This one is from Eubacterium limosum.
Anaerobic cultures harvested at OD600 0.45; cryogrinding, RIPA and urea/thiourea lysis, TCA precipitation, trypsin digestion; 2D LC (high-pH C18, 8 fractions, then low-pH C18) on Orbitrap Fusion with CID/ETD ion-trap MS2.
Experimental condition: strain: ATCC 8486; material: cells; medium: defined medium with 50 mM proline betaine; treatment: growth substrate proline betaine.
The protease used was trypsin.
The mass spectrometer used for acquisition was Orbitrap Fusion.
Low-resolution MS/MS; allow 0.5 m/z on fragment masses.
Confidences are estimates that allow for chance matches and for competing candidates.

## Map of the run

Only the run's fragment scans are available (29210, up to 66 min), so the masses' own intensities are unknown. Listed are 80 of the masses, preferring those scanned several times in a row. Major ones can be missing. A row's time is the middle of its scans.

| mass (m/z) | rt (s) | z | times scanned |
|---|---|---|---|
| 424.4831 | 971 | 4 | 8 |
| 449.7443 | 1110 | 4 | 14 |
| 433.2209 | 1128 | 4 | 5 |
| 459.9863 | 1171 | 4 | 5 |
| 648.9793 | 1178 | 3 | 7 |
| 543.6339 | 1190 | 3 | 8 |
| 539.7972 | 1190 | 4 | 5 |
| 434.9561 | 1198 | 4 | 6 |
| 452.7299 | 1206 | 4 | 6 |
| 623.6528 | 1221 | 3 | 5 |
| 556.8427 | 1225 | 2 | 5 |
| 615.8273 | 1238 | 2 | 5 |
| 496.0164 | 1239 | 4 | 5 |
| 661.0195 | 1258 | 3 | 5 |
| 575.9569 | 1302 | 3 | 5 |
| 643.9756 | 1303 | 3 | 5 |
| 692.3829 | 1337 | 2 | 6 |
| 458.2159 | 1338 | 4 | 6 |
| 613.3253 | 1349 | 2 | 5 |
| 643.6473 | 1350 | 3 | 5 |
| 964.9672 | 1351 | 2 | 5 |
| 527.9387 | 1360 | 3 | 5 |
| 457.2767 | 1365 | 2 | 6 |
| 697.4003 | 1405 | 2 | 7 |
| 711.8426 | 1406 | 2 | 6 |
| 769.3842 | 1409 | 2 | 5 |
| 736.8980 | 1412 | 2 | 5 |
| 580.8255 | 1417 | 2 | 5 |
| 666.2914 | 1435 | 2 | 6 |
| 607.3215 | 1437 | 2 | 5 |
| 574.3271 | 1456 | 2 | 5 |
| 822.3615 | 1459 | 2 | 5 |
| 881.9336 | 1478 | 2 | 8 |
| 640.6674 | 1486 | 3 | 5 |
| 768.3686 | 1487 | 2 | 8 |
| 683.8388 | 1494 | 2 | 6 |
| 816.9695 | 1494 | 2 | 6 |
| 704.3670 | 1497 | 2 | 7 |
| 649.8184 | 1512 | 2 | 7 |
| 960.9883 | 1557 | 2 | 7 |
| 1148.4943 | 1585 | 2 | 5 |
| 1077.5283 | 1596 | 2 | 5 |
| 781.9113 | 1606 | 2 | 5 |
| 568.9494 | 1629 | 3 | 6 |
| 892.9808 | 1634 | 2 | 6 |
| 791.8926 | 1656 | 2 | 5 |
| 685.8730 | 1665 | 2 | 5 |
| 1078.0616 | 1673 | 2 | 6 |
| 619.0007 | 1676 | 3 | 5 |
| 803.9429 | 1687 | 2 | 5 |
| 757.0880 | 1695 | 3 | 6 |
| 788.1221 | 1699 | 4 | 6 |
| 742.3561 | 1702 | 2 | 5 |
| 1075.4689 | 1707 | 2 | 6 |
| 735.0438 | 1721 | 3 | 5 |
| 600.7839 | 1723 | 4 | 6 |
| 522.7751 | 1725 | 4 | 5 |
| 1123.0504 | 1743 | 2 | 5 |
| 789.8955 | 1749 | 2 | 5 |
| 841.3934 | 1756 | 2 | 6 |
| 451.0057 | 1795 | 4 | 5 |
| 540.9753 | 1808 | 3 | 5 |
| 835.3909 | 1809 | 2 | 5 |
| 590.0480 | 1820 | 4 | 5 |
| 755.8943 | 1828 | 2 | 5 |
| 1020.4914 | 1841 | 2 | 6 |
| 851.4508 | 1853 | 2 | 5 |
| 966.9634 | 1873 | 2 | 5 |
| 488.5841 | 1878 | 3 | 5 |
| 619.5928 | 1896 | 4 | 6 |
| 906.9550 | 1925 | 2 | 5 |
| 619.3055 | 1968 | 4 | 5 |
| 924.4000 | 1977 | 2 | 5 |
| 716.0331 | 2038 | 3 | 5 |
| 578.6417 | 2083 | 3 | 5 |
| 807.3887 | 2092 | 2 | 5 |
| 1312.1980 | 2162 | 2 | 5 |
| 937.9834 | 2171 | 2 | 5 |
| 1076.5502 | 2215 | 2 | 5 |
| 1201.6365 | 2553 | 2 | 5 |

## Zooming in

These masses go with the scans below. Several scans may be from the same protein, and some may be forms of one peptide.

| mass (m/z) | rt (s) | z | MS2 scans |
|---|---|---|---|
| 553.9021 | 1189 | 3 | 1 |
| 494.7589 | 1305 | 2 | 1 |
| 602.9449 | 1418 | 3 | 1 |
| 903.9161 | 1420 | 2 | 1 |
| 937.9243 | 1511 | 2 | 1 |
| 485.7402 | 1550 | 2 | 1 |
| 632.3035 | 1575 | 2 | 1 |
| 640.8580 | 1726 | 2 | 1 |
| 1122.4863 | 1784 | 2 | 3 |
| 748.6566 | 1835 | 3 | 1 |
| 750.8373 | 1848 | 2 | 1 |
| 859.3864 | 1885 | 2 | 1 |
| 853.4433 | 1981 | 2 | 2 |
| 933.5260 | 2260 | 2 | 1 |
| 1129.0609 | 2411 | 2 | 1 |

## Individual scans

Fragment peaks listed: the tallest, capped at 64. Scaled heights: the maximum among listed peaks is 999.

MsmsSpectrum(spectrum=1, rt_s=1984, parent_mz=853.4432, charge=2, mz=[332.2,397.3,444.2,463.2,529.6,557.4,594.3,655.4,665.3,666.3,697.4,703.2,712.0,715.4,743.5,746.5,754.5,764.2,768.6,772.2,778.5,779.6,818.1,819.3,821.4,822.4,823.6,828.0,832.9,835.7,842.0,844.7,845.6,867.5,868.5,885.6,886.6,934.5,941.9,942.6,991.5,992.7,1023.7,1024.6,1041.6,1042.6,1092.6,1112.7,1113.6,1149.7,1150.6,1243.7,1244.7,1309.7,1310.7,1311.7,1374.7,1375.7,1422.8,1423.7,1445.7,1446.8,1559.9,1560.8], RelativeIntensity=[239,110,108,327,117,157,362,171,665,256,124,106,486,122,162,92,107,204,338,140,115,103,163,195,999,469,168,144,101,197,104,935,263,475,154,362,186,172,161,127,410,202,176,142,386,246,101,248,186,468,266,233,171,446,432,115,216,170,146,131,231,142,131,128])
Peak assignments: 332.2 (y3); 463.2 (y4); 594.3 (y5); 665.3 (y6); 821.4 (y8); 934.5 (y9); 991.5 (y10); 1092.6 (y11); 1149.7 (y12); 1309.7 (y13); 655.4 (y13++); 1422.8 (y14); 712.0 (y14++); 768.6 (y15++); 397.3 (b4); 557.4 (b5); 715.4 (b7); 885.6 (b9); 942.6 (b10); 1041.6 (b11); 1112.7 (b12); 1243.7 (b13); 1374.7 (b14); 1445.7 (b15); 1559.9 (b16); 697.4 (b7-H2O); 754.5 (b8-H2O); 867.5 (b9-H2O); 844.7 (p-H2O++); 666.3 (y6 13C); 822.4 (y8 13C); 868.5 (b9-H2O 13C); 886.6 (b9 13C); 1042.6 (b11 13C); 1113.6 (b12 13C); 1150.6 (y12 13C); 1244.7 (b13 13C); 1310.7 (y13 13C); 1375.7 (b14 13C); 1423.7 (y14 13C); 1446.8 (b15 13C); 1560.8 (b16 13C)
Candidates: {"GIIIC[Carbamidomethyl]GTGLGVAMMANK": 0.99}

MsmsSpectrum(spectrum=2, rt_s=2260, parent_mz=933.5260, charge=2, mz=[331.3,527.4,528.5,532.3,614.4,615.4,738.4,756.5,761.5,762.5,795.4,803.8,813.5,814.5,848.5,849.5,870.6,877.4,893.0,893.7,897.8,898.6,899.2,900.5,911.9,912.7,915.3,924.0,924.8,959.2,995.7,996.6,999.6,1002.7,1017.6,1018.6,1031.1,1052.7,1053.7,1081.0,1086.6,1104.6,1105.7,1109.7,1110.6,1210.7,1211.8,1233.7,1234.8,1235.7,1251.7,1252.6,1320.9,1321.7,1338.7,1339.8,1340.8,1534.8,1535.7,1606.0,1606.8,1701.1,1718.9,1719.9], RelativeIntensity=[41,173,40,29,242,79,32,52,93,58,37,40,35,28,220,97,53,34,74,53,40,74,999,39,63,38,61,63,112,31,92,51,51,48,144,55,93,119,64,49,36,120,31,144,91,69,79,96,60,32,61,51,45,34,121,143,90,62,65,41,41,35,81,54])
Peak assignments: 331.3 (y3); 527.4 (y5); 614.4 (y6); 761.5 (y7); 848.5 (y8); 995.7 (y9); 1052.7 (y10); 1109.7 (y11); 1210.7 (y12); 1339.8 (y13); 756.5 (b7); 813.5 (b8); 870.6 (b9); 1017.6 (b10); 1104.6 (b11); 1251.7 (b12); 1338.7 (b13); 1534.8 (b15); 1606.0 (b16); 1718.9 (b17); 738.4 (b7-H2O); 795.4 (b8-H2O); 999.6 (b10-H2O); 1086.6 (b11-H2O); 1233.7 (b12-H2O); 1320.9 (b13-H2O); 528.5 (y5 13C); 615.4 (y6 13C); 762.5 (y7 13C); 849.5 (y8 13C); 996.6 (y9 13C); 1018.6 (b10 13C); 1053.7 (y10 13C); 1105.7 (b11 13C); 1110.6 (y11 13C); 1234.8 (b12-H2O 13C); 1252.6 (b12 13C); 1340.8 (y13 13C); 1535.7 (b15 13C); 1606.8 (b16 13C); 1719.9 (b17 13C)
Candidates: {"IVSLLETGGFSFSPVALK via the M+1 peak": 0.99}

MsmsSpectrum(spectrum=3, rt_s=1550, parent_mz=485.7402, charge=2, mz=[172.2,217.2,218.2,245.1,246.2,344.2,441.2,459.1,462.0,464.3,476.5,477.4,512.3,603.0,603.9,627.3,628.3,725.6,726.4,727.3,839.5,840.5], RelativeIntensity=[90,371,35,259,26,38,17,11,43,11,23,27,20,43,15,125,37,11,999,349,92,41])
Peak assignments: 627.3 (y5); 726.4 (y6); 839.5 (y7); 245.1 (b2); 344.2 (b3); 217.2 (a2); 628.3 (y5 13C); 727.3 (y6 13C); 840.5 (y7 13C)
Candidates: {"MIVDAYMK": 0.99}

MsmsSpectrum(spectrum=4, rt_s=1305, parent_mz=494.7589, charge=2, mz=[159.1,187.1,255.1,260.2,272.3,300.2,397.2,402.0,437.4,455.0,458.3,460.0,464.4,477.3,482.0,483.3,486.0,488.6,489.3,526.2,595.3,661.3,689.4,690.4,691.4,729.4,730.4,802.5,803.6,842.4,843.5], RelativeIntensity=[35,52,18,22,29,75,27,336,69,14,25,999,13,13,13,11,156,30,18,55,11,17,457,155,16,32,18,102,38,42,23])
Peak assignments: 260.2 (y2); 397.2 (y3); 526.2 (y4); 689.4 (y5); 802.5 (y6); 402.0 (y6++); 437.4 (y7++); 187.1 (b2); 300.2 (b3); 729.4 (b6); 842.4 (b7); 159.1 (a2); 272.3 (a3); 486.0 (p-H2O++); 690.4 (y5 13C); 730.4 (b6 13C); 803.6 (y6 13C); 843.5 (b7 13C)
Candidates: {"DAIYEHLK": 0.99}

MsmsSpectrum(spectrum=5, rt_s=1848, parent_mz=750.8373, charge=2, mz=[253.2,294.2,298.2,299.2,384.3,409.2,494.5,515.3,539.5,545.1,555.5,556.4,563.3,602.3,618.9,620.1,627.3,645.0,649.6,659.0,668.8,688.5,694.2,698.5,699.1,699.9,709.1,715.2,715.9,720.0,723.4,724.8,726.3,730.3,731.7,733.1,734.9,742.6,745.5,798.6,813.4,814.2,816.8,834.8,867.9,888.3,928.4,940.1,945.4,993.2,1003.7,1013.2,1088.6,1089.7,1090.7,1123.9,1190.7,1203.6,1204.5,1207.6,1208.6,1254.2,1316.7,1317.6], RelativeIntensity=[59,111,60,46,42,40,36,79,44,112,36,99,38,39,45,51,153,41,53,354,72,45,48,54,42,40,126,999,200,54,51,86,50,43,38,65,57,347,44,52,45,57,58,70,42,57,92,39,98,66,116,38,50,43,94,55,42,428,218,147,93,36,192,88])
Peak assignments: 294.2 (y2); 409.2 (y3); 556.4 (y4); 627.3 (y5); 698.5 (y6); 813.4 (y7); 928.4 (y8); 1088.6 (y9); 545.1 (y9++); 1203.6 (y10); 602.3 (y10++); 1316.7 (y11); 659.0 (y11++); 298.2 (b3); 688.5 (b6); 945.4 (b9); 1207.6 (b11); 555.5 (b5-H2O); 1089.7 (y9 13C); 1204.5 (y10 13C); 1208.6 (b11 13C); 1317.6 (y11 13C)
Candidates: {"IAIDC[Carbamidomethyl]DDAAFDFK": 0.99}

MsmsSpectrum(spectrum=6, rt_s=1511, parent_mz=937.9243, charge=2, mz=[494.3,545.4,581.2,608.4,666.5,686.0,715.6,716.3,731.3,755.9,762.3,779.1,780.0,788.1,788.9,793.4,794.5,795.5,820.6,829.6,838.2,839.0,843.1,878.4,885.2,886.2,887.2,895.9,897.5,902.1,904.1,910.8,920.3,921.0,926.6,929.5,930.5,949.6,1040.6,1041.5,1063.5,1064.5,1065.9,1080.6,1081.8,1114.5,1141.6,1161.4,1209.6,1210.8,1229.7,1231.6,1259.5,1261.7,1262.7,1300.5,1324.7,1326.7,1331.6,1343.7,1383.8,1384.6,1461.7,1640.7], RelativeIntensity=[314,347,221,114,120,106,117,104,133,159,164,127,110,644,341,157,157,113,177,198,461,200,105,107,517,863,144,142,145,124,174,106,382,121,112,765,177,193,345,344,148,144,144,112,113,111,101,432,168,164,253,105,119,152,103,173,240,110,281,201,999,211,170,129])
Peak assignments: 545.4 (y5); 820.6 (y7); 949.6 (y8); 1080.6 (y9); 1209.6 (y10); 1324.7 (y11); 1461.7 (y12); 838.2 (y14++); 666.5 (b6); 926.6 (b8); 1063.5 (y9-NH3)
Candidates: {"SIVNHDEMEC[Carbamidomethyl]DLVSAR": 0.99}

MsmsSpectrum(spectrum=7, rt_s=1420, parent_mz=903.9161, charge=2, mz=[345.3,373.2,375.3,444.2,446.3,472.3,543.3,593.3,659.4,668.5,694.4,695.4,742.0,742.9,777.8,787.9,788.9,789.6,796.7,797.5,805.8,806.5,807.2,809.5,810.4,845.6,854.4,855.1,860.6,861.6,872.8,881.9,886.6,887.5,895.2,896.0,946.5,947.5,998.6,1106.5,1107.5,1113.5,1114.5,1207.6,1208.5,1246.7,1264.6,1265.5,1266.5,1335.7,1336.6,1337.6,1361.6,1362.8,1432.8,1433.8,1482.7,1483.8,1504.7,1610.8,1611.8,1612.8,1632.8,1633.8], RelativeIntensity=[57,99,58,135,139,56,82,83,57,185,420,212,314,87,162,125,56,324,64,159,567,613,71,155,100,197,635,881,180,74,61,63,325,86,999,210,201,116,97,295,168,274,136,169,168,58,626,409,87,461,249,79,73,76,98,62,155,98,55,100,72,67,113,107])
Peak assignments: 375.3 (y3); 446.3 (y4); 593.3 (y5); 694.4 (y6); 809.5 (y7); 946.5 (y8); 1106.5 (y9); 1207.6 (y10); 1264.6 (y11); 1335.7 (y12); 668.5 (y12++); 1482.7 (y13); 742.0 (y13++); 1610.8 (y15); 805.8 (y15++); 854.4 (y16++); 472.3 (b5); 543.3 (b6); 998.6 (b10); 1113.5 (b11); 1361.6 (b13); 1432.8 (b14); 1632.8 (b16); 1246.7 (y11-H2O); 659.4 (y12-H2O++); 845.6 (y16-H2O++); 444.2 (a5); 895.2 (p-H2O++); 695.4 (y6 13C); 810.4 (y7 13C); 947.5 (y8 13C); 1107.5 (y9 13C); 1114.5 (b11 13C); 1265.5 (y11 13C); 1336.6 (y12 13C); 1362.8 (b13 13C); 1433.8 (b14 13C); 1483.8 (y13 13C); 1611.8 (y15 13C); 1633.8 (b16 13C)
Candidates: {"VPGAFAGTC[Carbamidomethyl]HDTFAAER": 0.99}

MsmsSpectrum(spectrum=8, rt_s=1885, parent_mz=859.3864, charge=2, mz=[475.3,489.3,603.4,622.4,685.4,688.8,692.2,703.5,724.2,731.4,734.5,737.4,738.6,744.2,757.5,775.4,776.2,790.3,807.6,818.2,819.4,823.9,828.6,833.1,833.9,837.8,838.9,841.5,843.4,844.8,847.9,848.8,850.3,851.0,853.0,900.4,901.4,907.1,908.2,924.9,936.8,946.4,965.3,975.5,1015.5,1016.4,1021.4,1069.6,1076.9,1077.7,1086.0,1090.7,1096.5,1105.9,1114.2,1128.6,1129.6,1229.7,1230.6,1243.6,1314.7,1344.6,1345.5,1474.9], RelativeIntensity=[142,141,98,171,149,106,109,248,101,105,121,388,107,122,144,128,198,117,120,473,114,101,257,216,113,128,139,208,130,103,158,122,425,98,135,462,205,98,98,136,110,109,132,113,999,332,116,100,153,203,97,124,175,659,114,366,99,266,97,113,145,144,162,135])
Peak assignments: 475.3 (y4); 622.4 (y5); 737.4 (y6); 900.4 (y7); 1015.5 (y8); 1128.6 (y9); 1229.7 (y10); 1344.6 (y11); 489.3 (b4); 703.5 (b6); 818.2 (b7); 1096.5 (b9); 1243.6 (b10); 1314.7 (b11); 685.4 (b6-H2O); 850.3 (p-H2O++); 738.6 (y6 13C); 819.4 (b7 13C); 901.4 (y7 13C); 1016.4 (y8 13C); 1129.6 (y9 13C); 1230.6 (y10 13C)
Candidates: {"MLEDTLDYDFAQEK": 0.99}

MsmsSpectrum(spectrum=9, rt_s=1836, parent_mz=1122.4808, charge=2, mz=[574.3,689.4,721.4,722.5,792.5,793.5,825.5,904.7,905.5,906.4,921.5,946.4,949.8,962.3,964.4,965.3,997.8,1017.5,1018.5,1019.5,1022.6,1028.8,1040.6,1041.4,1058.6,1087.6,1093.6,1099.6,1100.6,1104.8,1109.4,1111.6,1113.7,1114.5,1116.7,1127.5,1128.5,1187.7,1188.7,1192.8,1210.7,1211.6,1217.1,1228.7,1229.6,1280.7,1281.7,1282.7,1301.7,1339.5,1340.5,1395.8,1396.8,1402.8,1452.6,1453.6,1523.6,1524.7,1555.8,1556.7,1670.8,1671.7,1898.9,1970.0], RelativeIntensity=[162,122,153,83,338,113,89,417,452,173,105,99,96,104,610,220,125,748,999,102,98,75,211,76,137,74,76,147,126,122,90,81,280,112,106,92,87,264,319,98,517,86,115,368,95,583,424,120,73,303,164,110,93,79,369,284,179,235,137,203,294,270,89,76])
Peak assignments: 721.4 (y6); 792.5 (y7); 905.5 (y8); 1280.7 (y11); 1395.8 (y12); 1555.8 (y13); 1670.8 (y14); 904.7 (y15++); 997.8 (y17++); 689.4 (b6); 964.4 (b8); 1127.5 (b9); 1339.5 (b11); 1452.6 (b12); 1523.6 (b13); 1099.6 (y10-H2O); 946.4 (b8-H2O); 1109.4 (b9-H2O); 574.3 (b5 or y5); 1113.7 (p-H2O++); 722.5 (y6 13C); 793.5 (y7 13C); 906.4 (y8 13C); 965.3 (b8 13C); 1281.7 (y11 13C); 1340.5 (b11 13C); 1396.8 (y12 13C); 1453.6 (b12 13C); 1671.7 (y14 13C)
Candidates: {"YSADHDC[Carbamidomethyl]DYPDIAFNLAEK": 0.99}

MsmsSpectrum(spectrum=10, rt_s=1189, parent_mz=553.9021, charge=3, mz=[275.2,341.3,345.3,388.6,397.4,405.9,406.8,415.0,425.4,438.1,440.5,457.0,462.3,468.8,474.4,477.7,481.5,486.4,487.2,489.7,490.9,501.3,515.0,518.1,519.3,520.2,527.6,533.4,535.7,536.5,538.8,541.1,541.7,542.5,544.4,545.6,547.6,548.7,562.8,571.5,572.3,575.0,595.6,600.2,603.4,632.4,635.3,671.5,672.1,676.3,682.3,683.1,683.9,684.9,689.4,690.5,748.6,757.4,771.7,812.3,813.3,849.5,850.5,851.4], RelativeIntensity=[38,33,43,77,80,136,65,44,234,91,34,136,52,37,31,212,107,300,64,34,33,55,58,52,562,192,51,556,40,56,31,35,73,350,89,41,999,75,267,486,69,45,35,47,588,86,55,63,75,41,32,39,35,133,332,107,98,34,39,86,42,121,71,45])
Peak assignments: nothing assigned
Candidates: unidentified

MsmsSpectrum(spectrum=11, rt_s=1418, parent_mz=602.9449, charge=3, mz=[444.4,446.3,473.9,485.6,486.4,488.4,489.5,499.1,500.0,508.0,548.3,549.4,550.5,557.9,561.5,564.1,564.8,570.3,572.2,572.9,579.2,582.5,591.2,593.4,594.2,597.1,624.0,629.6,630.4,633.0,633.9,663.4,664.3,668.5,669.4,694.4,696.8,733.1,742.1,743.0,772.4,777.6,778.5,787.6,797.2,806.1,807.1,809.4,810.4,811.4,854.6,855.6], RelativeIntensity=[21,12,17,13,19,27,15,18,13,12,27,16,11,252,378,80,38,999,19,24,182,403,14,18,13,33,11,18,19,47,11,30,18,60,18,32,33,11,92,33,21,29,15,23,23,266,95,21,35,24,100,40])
Same neutral mass as scan 7, in a different charge state and at about the same time. Recurring here: that scan's y6, y7, y12++, y13++, y15++ and y16++.
Peak assignments: 694.4 (y6); 809.4 (y7); 633.0 (y11++); 668.5 (y12++); 742.1 (y13++); 777.6 (y14++); 806.1 (y15++); 854.6 (y16++); 570.3 (y16+++); 564.1 (y16-H2O+++)
Candidates: {"VPGAFAGTC[Carbamidomethyl]HDTFAAER": 0.99}

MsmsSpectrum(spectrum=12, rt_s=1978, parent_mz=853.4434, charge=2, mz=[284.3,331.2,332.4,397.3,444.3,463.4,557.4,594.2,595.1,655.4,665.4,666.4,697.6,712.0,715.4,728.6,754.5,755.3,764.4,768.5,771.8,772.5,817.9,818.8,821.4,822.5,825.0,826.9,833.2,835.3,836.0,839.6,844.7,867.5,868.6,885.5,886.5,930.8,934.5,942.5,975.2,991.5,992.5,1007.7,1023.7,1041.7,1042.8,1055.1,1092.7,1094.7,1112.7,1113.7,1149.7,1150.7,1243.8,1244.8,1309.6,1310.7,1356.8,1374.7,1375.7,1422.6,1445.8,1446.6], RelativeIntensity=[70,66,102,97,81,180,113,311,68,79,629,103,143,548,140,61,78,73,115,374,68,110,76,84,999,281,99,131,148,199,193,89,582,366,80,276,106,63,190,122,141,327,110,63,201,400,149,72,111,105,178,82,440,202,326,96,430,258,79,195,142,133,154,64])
Same precursor as scan 1 and at about the same time. The peaks in common include that scan's y9, y10, y11, y12, y13, y13++, y14++ and y15++.
Peak assignments: 332.4 (y3); 463.4 (y4); 594.2 (y5); 665.4 (y6); 764.4 (y7); 821.4 (y8); 934.5 (y9); 991.5 (y10); 1092.7 (y11); 1149.7 (y12); 1309.6 (y13); 655.4 (y13++); 712.0 (y14++); 768.5 (y15++); 825.0 (y16++); 284.3 (b3); 397.3 (b4); 557.4 (b5); 715.4 (b7); 772.5 (b8); 885.5 (b9); 942.5 (b10); 1041.7 (b11); 1112.7 (b12); 1243.8 (b13); 1374.7 (b14); 1445.8 (b15); 697.6 (b7-H2O); 754.5 (b8-H2O); 867.5 (b9-H2O); 1094.7 (b12-H2O); 1356.8 (b14-H2O); 844.7 (p-H2O++); 595.1 (y5 13C); 666.4 (y6 13C); 822.5 (y8 13C); 868.6 (b9-H2O 13C); 886.5 (b9 13C); 992.5 (y10 13C); 1042.8 (b11 13C); 1113.7 (b12 13C); 1150.7 (y12 13C); 1244.8 (b13 13C); 1310.7 (y13 13C); 1375.7 (b14 13C); 1446.6 (b15 13C)
Candidates: {"GIIIC[Carbamidomethyl]GTGLGVAMMANK": 0.99}

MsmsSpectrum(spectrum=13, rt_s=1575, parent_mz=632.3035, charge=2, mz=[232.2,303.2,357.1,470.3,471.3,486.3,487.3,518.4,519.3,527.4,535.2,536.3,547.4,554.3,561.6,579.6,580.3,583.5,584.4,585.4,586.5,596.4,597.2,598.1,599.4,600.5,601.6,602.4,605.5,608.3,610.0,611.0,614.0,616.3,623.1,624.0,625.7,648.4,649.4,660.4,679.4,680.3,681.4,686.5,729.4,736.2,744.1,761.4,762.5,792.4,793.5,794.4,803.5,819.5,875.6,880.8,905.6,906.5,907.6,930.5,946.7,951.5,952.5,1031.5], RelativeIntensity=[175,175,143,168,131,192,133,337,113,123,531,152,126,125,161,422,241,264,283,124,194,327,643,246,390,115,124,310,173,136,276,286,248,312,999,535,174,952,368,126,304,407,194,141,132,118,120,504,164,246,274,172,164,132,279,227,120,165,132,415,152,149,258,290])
Peak assignments: 303.2 (y3); 535.2 (y5); 648.4 (y6); 761.4 (y7); 875.6 (y8); 616.3 (b6); 729.4 (b7); 623.1 (p-H2O++); 536.3 (y5 13C); 649.4 (y6 13C); 762.5 (y7 13C)
Candidates: {"SN[Deamidated]DANIITMGAR": 0.95}

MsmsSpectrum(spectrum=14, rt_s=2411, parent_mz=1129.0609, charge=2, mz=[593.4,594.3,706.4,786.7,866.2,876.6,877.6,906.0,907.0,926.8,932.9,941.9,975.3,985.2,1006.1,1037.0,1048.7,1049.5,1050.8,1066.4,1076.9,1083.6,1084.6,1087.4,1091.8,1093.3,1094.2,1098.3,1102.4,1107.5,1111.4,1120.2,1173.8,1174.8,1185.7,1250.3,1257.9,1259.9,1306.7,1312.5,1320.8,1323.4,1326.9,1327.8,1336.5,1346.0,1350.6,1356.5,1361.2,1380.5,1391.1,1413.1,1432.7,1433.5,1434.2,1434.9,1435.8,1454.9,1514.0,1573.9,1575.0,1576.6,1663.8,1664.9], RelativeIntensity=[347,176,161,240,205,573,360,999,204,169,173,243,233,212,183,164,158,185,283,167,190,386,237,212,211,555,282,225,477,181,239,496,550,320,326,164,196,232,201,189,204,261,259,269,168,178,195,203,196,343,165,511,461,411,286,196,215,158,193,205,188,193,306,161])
Peak assignments: 593.4 (y5); 706.4 (y6); 876.6 (y8); 1076.9 (y10); 1173.8 (y11); 1320.8 (y12); 1434.9 (y13); 1083.6 (b10); 1380.5 (b13); 1663.8 (b16); 1066.4 (b10-NH3); 594.3 (y5 13C); 877.6 (y8 13C); 1084.6 (b10 13C); 1174.8 (y11 13C); 1435.8 (y13 13C); 1664.9 (b16 13C)
Candidates: {"DMGFSGVQNFPTVGLIDGVFR via the M+1 peak": 0.90}

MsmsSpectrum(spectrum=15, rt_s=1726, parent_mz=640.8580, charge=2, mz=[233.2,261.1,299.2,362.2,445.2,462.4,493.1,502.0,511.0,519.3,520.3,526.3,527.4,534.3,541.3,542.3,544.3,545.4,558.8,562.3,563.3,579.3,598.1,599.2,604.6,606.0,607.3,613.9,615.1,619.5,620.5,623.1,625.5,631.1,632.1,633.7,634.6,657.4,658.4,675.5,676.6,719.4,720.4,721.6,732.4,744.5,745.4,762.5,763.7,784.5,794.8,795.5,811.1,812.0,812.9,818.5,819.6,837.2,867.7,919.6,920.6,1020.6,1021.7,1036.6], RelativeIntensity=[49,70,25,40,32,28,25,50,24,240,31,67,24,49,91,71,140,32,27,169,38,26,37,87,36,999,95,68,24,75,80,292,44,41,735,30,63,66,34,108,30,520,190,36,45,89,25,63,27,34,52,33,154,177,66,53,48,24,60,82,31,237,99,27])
Peak assignments: 462.4 (y4); 519.3 (y5); 606.0 (y6); 719.4 (y7); 818.5 (y8); 919.6 (y9); 1020.6 (y10); 261.1 (b2); 362.2 (b3); 562.3 (b5); 675.5 (b6); 762.5 (b7); 544.3 (b5-H2O); 657.4 (b6-H2O); 744.5 (b7-H2O); 233.2 (a2); 534.3 (a5); 632.1 (p-H2O++); 520.3 (y5 13C); 545.4 (b5-H2O 13C); 563.3 (b5 13C); 658.4 (b6-H2O 13C); 676.6 (b6 13C); 720.4 (y7 13C); 745.4 (b7-H2O 13C); 763.7 (b7 13C); 920.6 (y9 13C); 1021.7 (y10 13C)
Candidates: {"FLTTVLSGDTVK": 0.99}

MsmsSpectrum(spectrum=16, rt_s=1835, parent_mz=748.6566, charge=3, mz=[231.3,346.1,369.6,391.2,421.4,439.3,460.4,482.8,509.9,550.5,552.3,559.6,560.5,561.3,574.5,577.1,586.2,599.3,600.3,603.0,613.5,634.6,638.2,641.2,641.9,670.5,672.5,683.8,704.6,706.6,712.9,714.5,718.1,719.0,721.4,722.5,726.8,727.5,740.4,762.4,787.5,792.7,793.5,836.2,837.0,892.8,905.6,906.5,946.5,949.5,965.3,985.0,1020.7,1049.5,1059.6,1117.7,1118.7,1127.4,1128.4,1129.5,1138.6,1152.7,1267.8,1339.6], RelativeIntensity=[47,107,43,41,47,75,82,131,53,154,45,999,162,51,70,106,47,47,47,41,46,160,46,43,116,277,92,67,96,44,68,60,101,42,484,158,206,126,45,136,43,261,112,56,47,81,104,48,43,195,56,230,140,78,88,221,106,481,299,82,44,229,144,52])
The same neutral mass as scan 9, in a different charge state and at about the same time. The peaks in common include scan 9's b9, b11, y6, y7 and y8.
Peak assignments: 460.4 (y4); 721.4 (y6); 792.7 (y7); 905.6 (y8); 1020.7 (y9); 1117.7 (y10); 559.6 (y10++); 641.2 (y11++); 641.9 (y16+++); 482.8 (b8++); 1127.4 (b9); 1339.6 (b11); 670.5 (b11++); 726.8 (b12++); 762.4 (b13++); 892.8 (b15++); 949.5 (b16++); 985.0 (b17++); 1049.5 (b18++); 704.6 (y6-NH3); 550.5 (y10-H2O++); 718.1 (b12-H2O++); 722.5 (y6 13C); 793.5 (y7 13C); 906.5 (y8 13C); 1118.7 (y10 13C); 1128.4 (b9 13C)
Candidates: {"YSADHDC[Carbamidomethyl]DYPDIAFNLAEK": 0.99}

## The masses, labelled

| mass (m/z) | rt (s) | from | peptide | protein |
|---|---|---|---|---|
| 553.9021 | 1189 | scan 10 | unlabelled | - |
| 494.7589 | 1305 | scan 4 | DAIYEHLK | Ribose-5-phosphate isomerase (A0AAC9QRL3) |
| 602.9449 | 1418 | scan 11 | VPGAFAGTC[Carbamidomethyl]HDTFAAER | Ribose-5-phosphate isomerase (A0AAC9QRL3) |
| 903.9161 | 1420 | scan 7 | VPGAFAGTC[Carbamidomethyl]HDTFAAER | Ribose-5-phosphate isomerase (A0AAC9QRL3) |
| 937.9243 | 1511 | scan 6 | SIVNHDEMEC[Carbamidomethyl]DLVSAR | protein adenylyltransferase (A0AAC9W4L1) |
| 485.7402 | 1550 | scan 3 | MIVDAYMK | Ribose-5-phosphate isomerase (A0AAC9QRL3) |
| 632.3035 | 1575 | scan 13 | SN[Deamidated]DANIITMGAR | Ribose-5-phosphate isomerase (A0AAC9QRL3) |
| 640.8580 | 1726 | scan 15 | FLTTVLSGDTVK | protein adenylyltransferase (A0AAC9W4L1) |
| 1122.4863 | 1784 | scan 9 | YSADHDC[Carbamidomethyl]DYPDIAFNLAEK | Ribose-5-phosphate isomerase (A0AAC9QRL3) |
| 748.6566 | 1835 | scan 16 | YSADHDC[Carbamidomethyl]DYPDIAFNLAEK | Ribose-5-phosphate isomerase (A0AAC9QRL3) |
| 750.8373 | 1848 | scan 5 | IAIDC[Carbamidomethyl]DDAAFDFK | Ribose-5-phosphate isomerase (A0AAC9QRL3) |
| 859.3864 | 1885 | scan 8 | MLEDTLDYDFAQEK | protein adenylyltransferase (A0AAC9W4L1) |
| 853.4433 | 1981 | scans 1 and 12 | GIIIC[Carbamidomethyl]GTGLGVAMMANK | Ribose-5-phosphate isomerase (A0AAC9QRL3) |
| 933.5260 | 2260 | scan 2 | IVSLLETGGFSFSPVALK via the M+1 peak | protein adenylyltransferase (A0AAC9W4L1) |
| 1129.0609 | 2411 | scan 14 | DMGFSGVQNFPTVGLIDGVFR via the M+1 peak | Phosphoenolpyruvate hydrolase family protein (A0AAC9QSX3) |

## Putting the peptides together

- Scans 1, 3, 4, 5, 7, 9, 11, 12, 13 and 16: 7 peptides of Ribose-5-phosphate isomerase (B2M23_01950, A0AAC9QRL3). These scans cover residues 3-23, 34-52, 61-94, 98-109 and 118-125 of its 149 residues.
- Scans 2, 6, 8 and 15: 4 peptides of protein adenylyltransferase (B2M23_16575, A0AAC9W4L1). These scans cover residues 72-105, 146-159 and 249-260 of its 284 residues.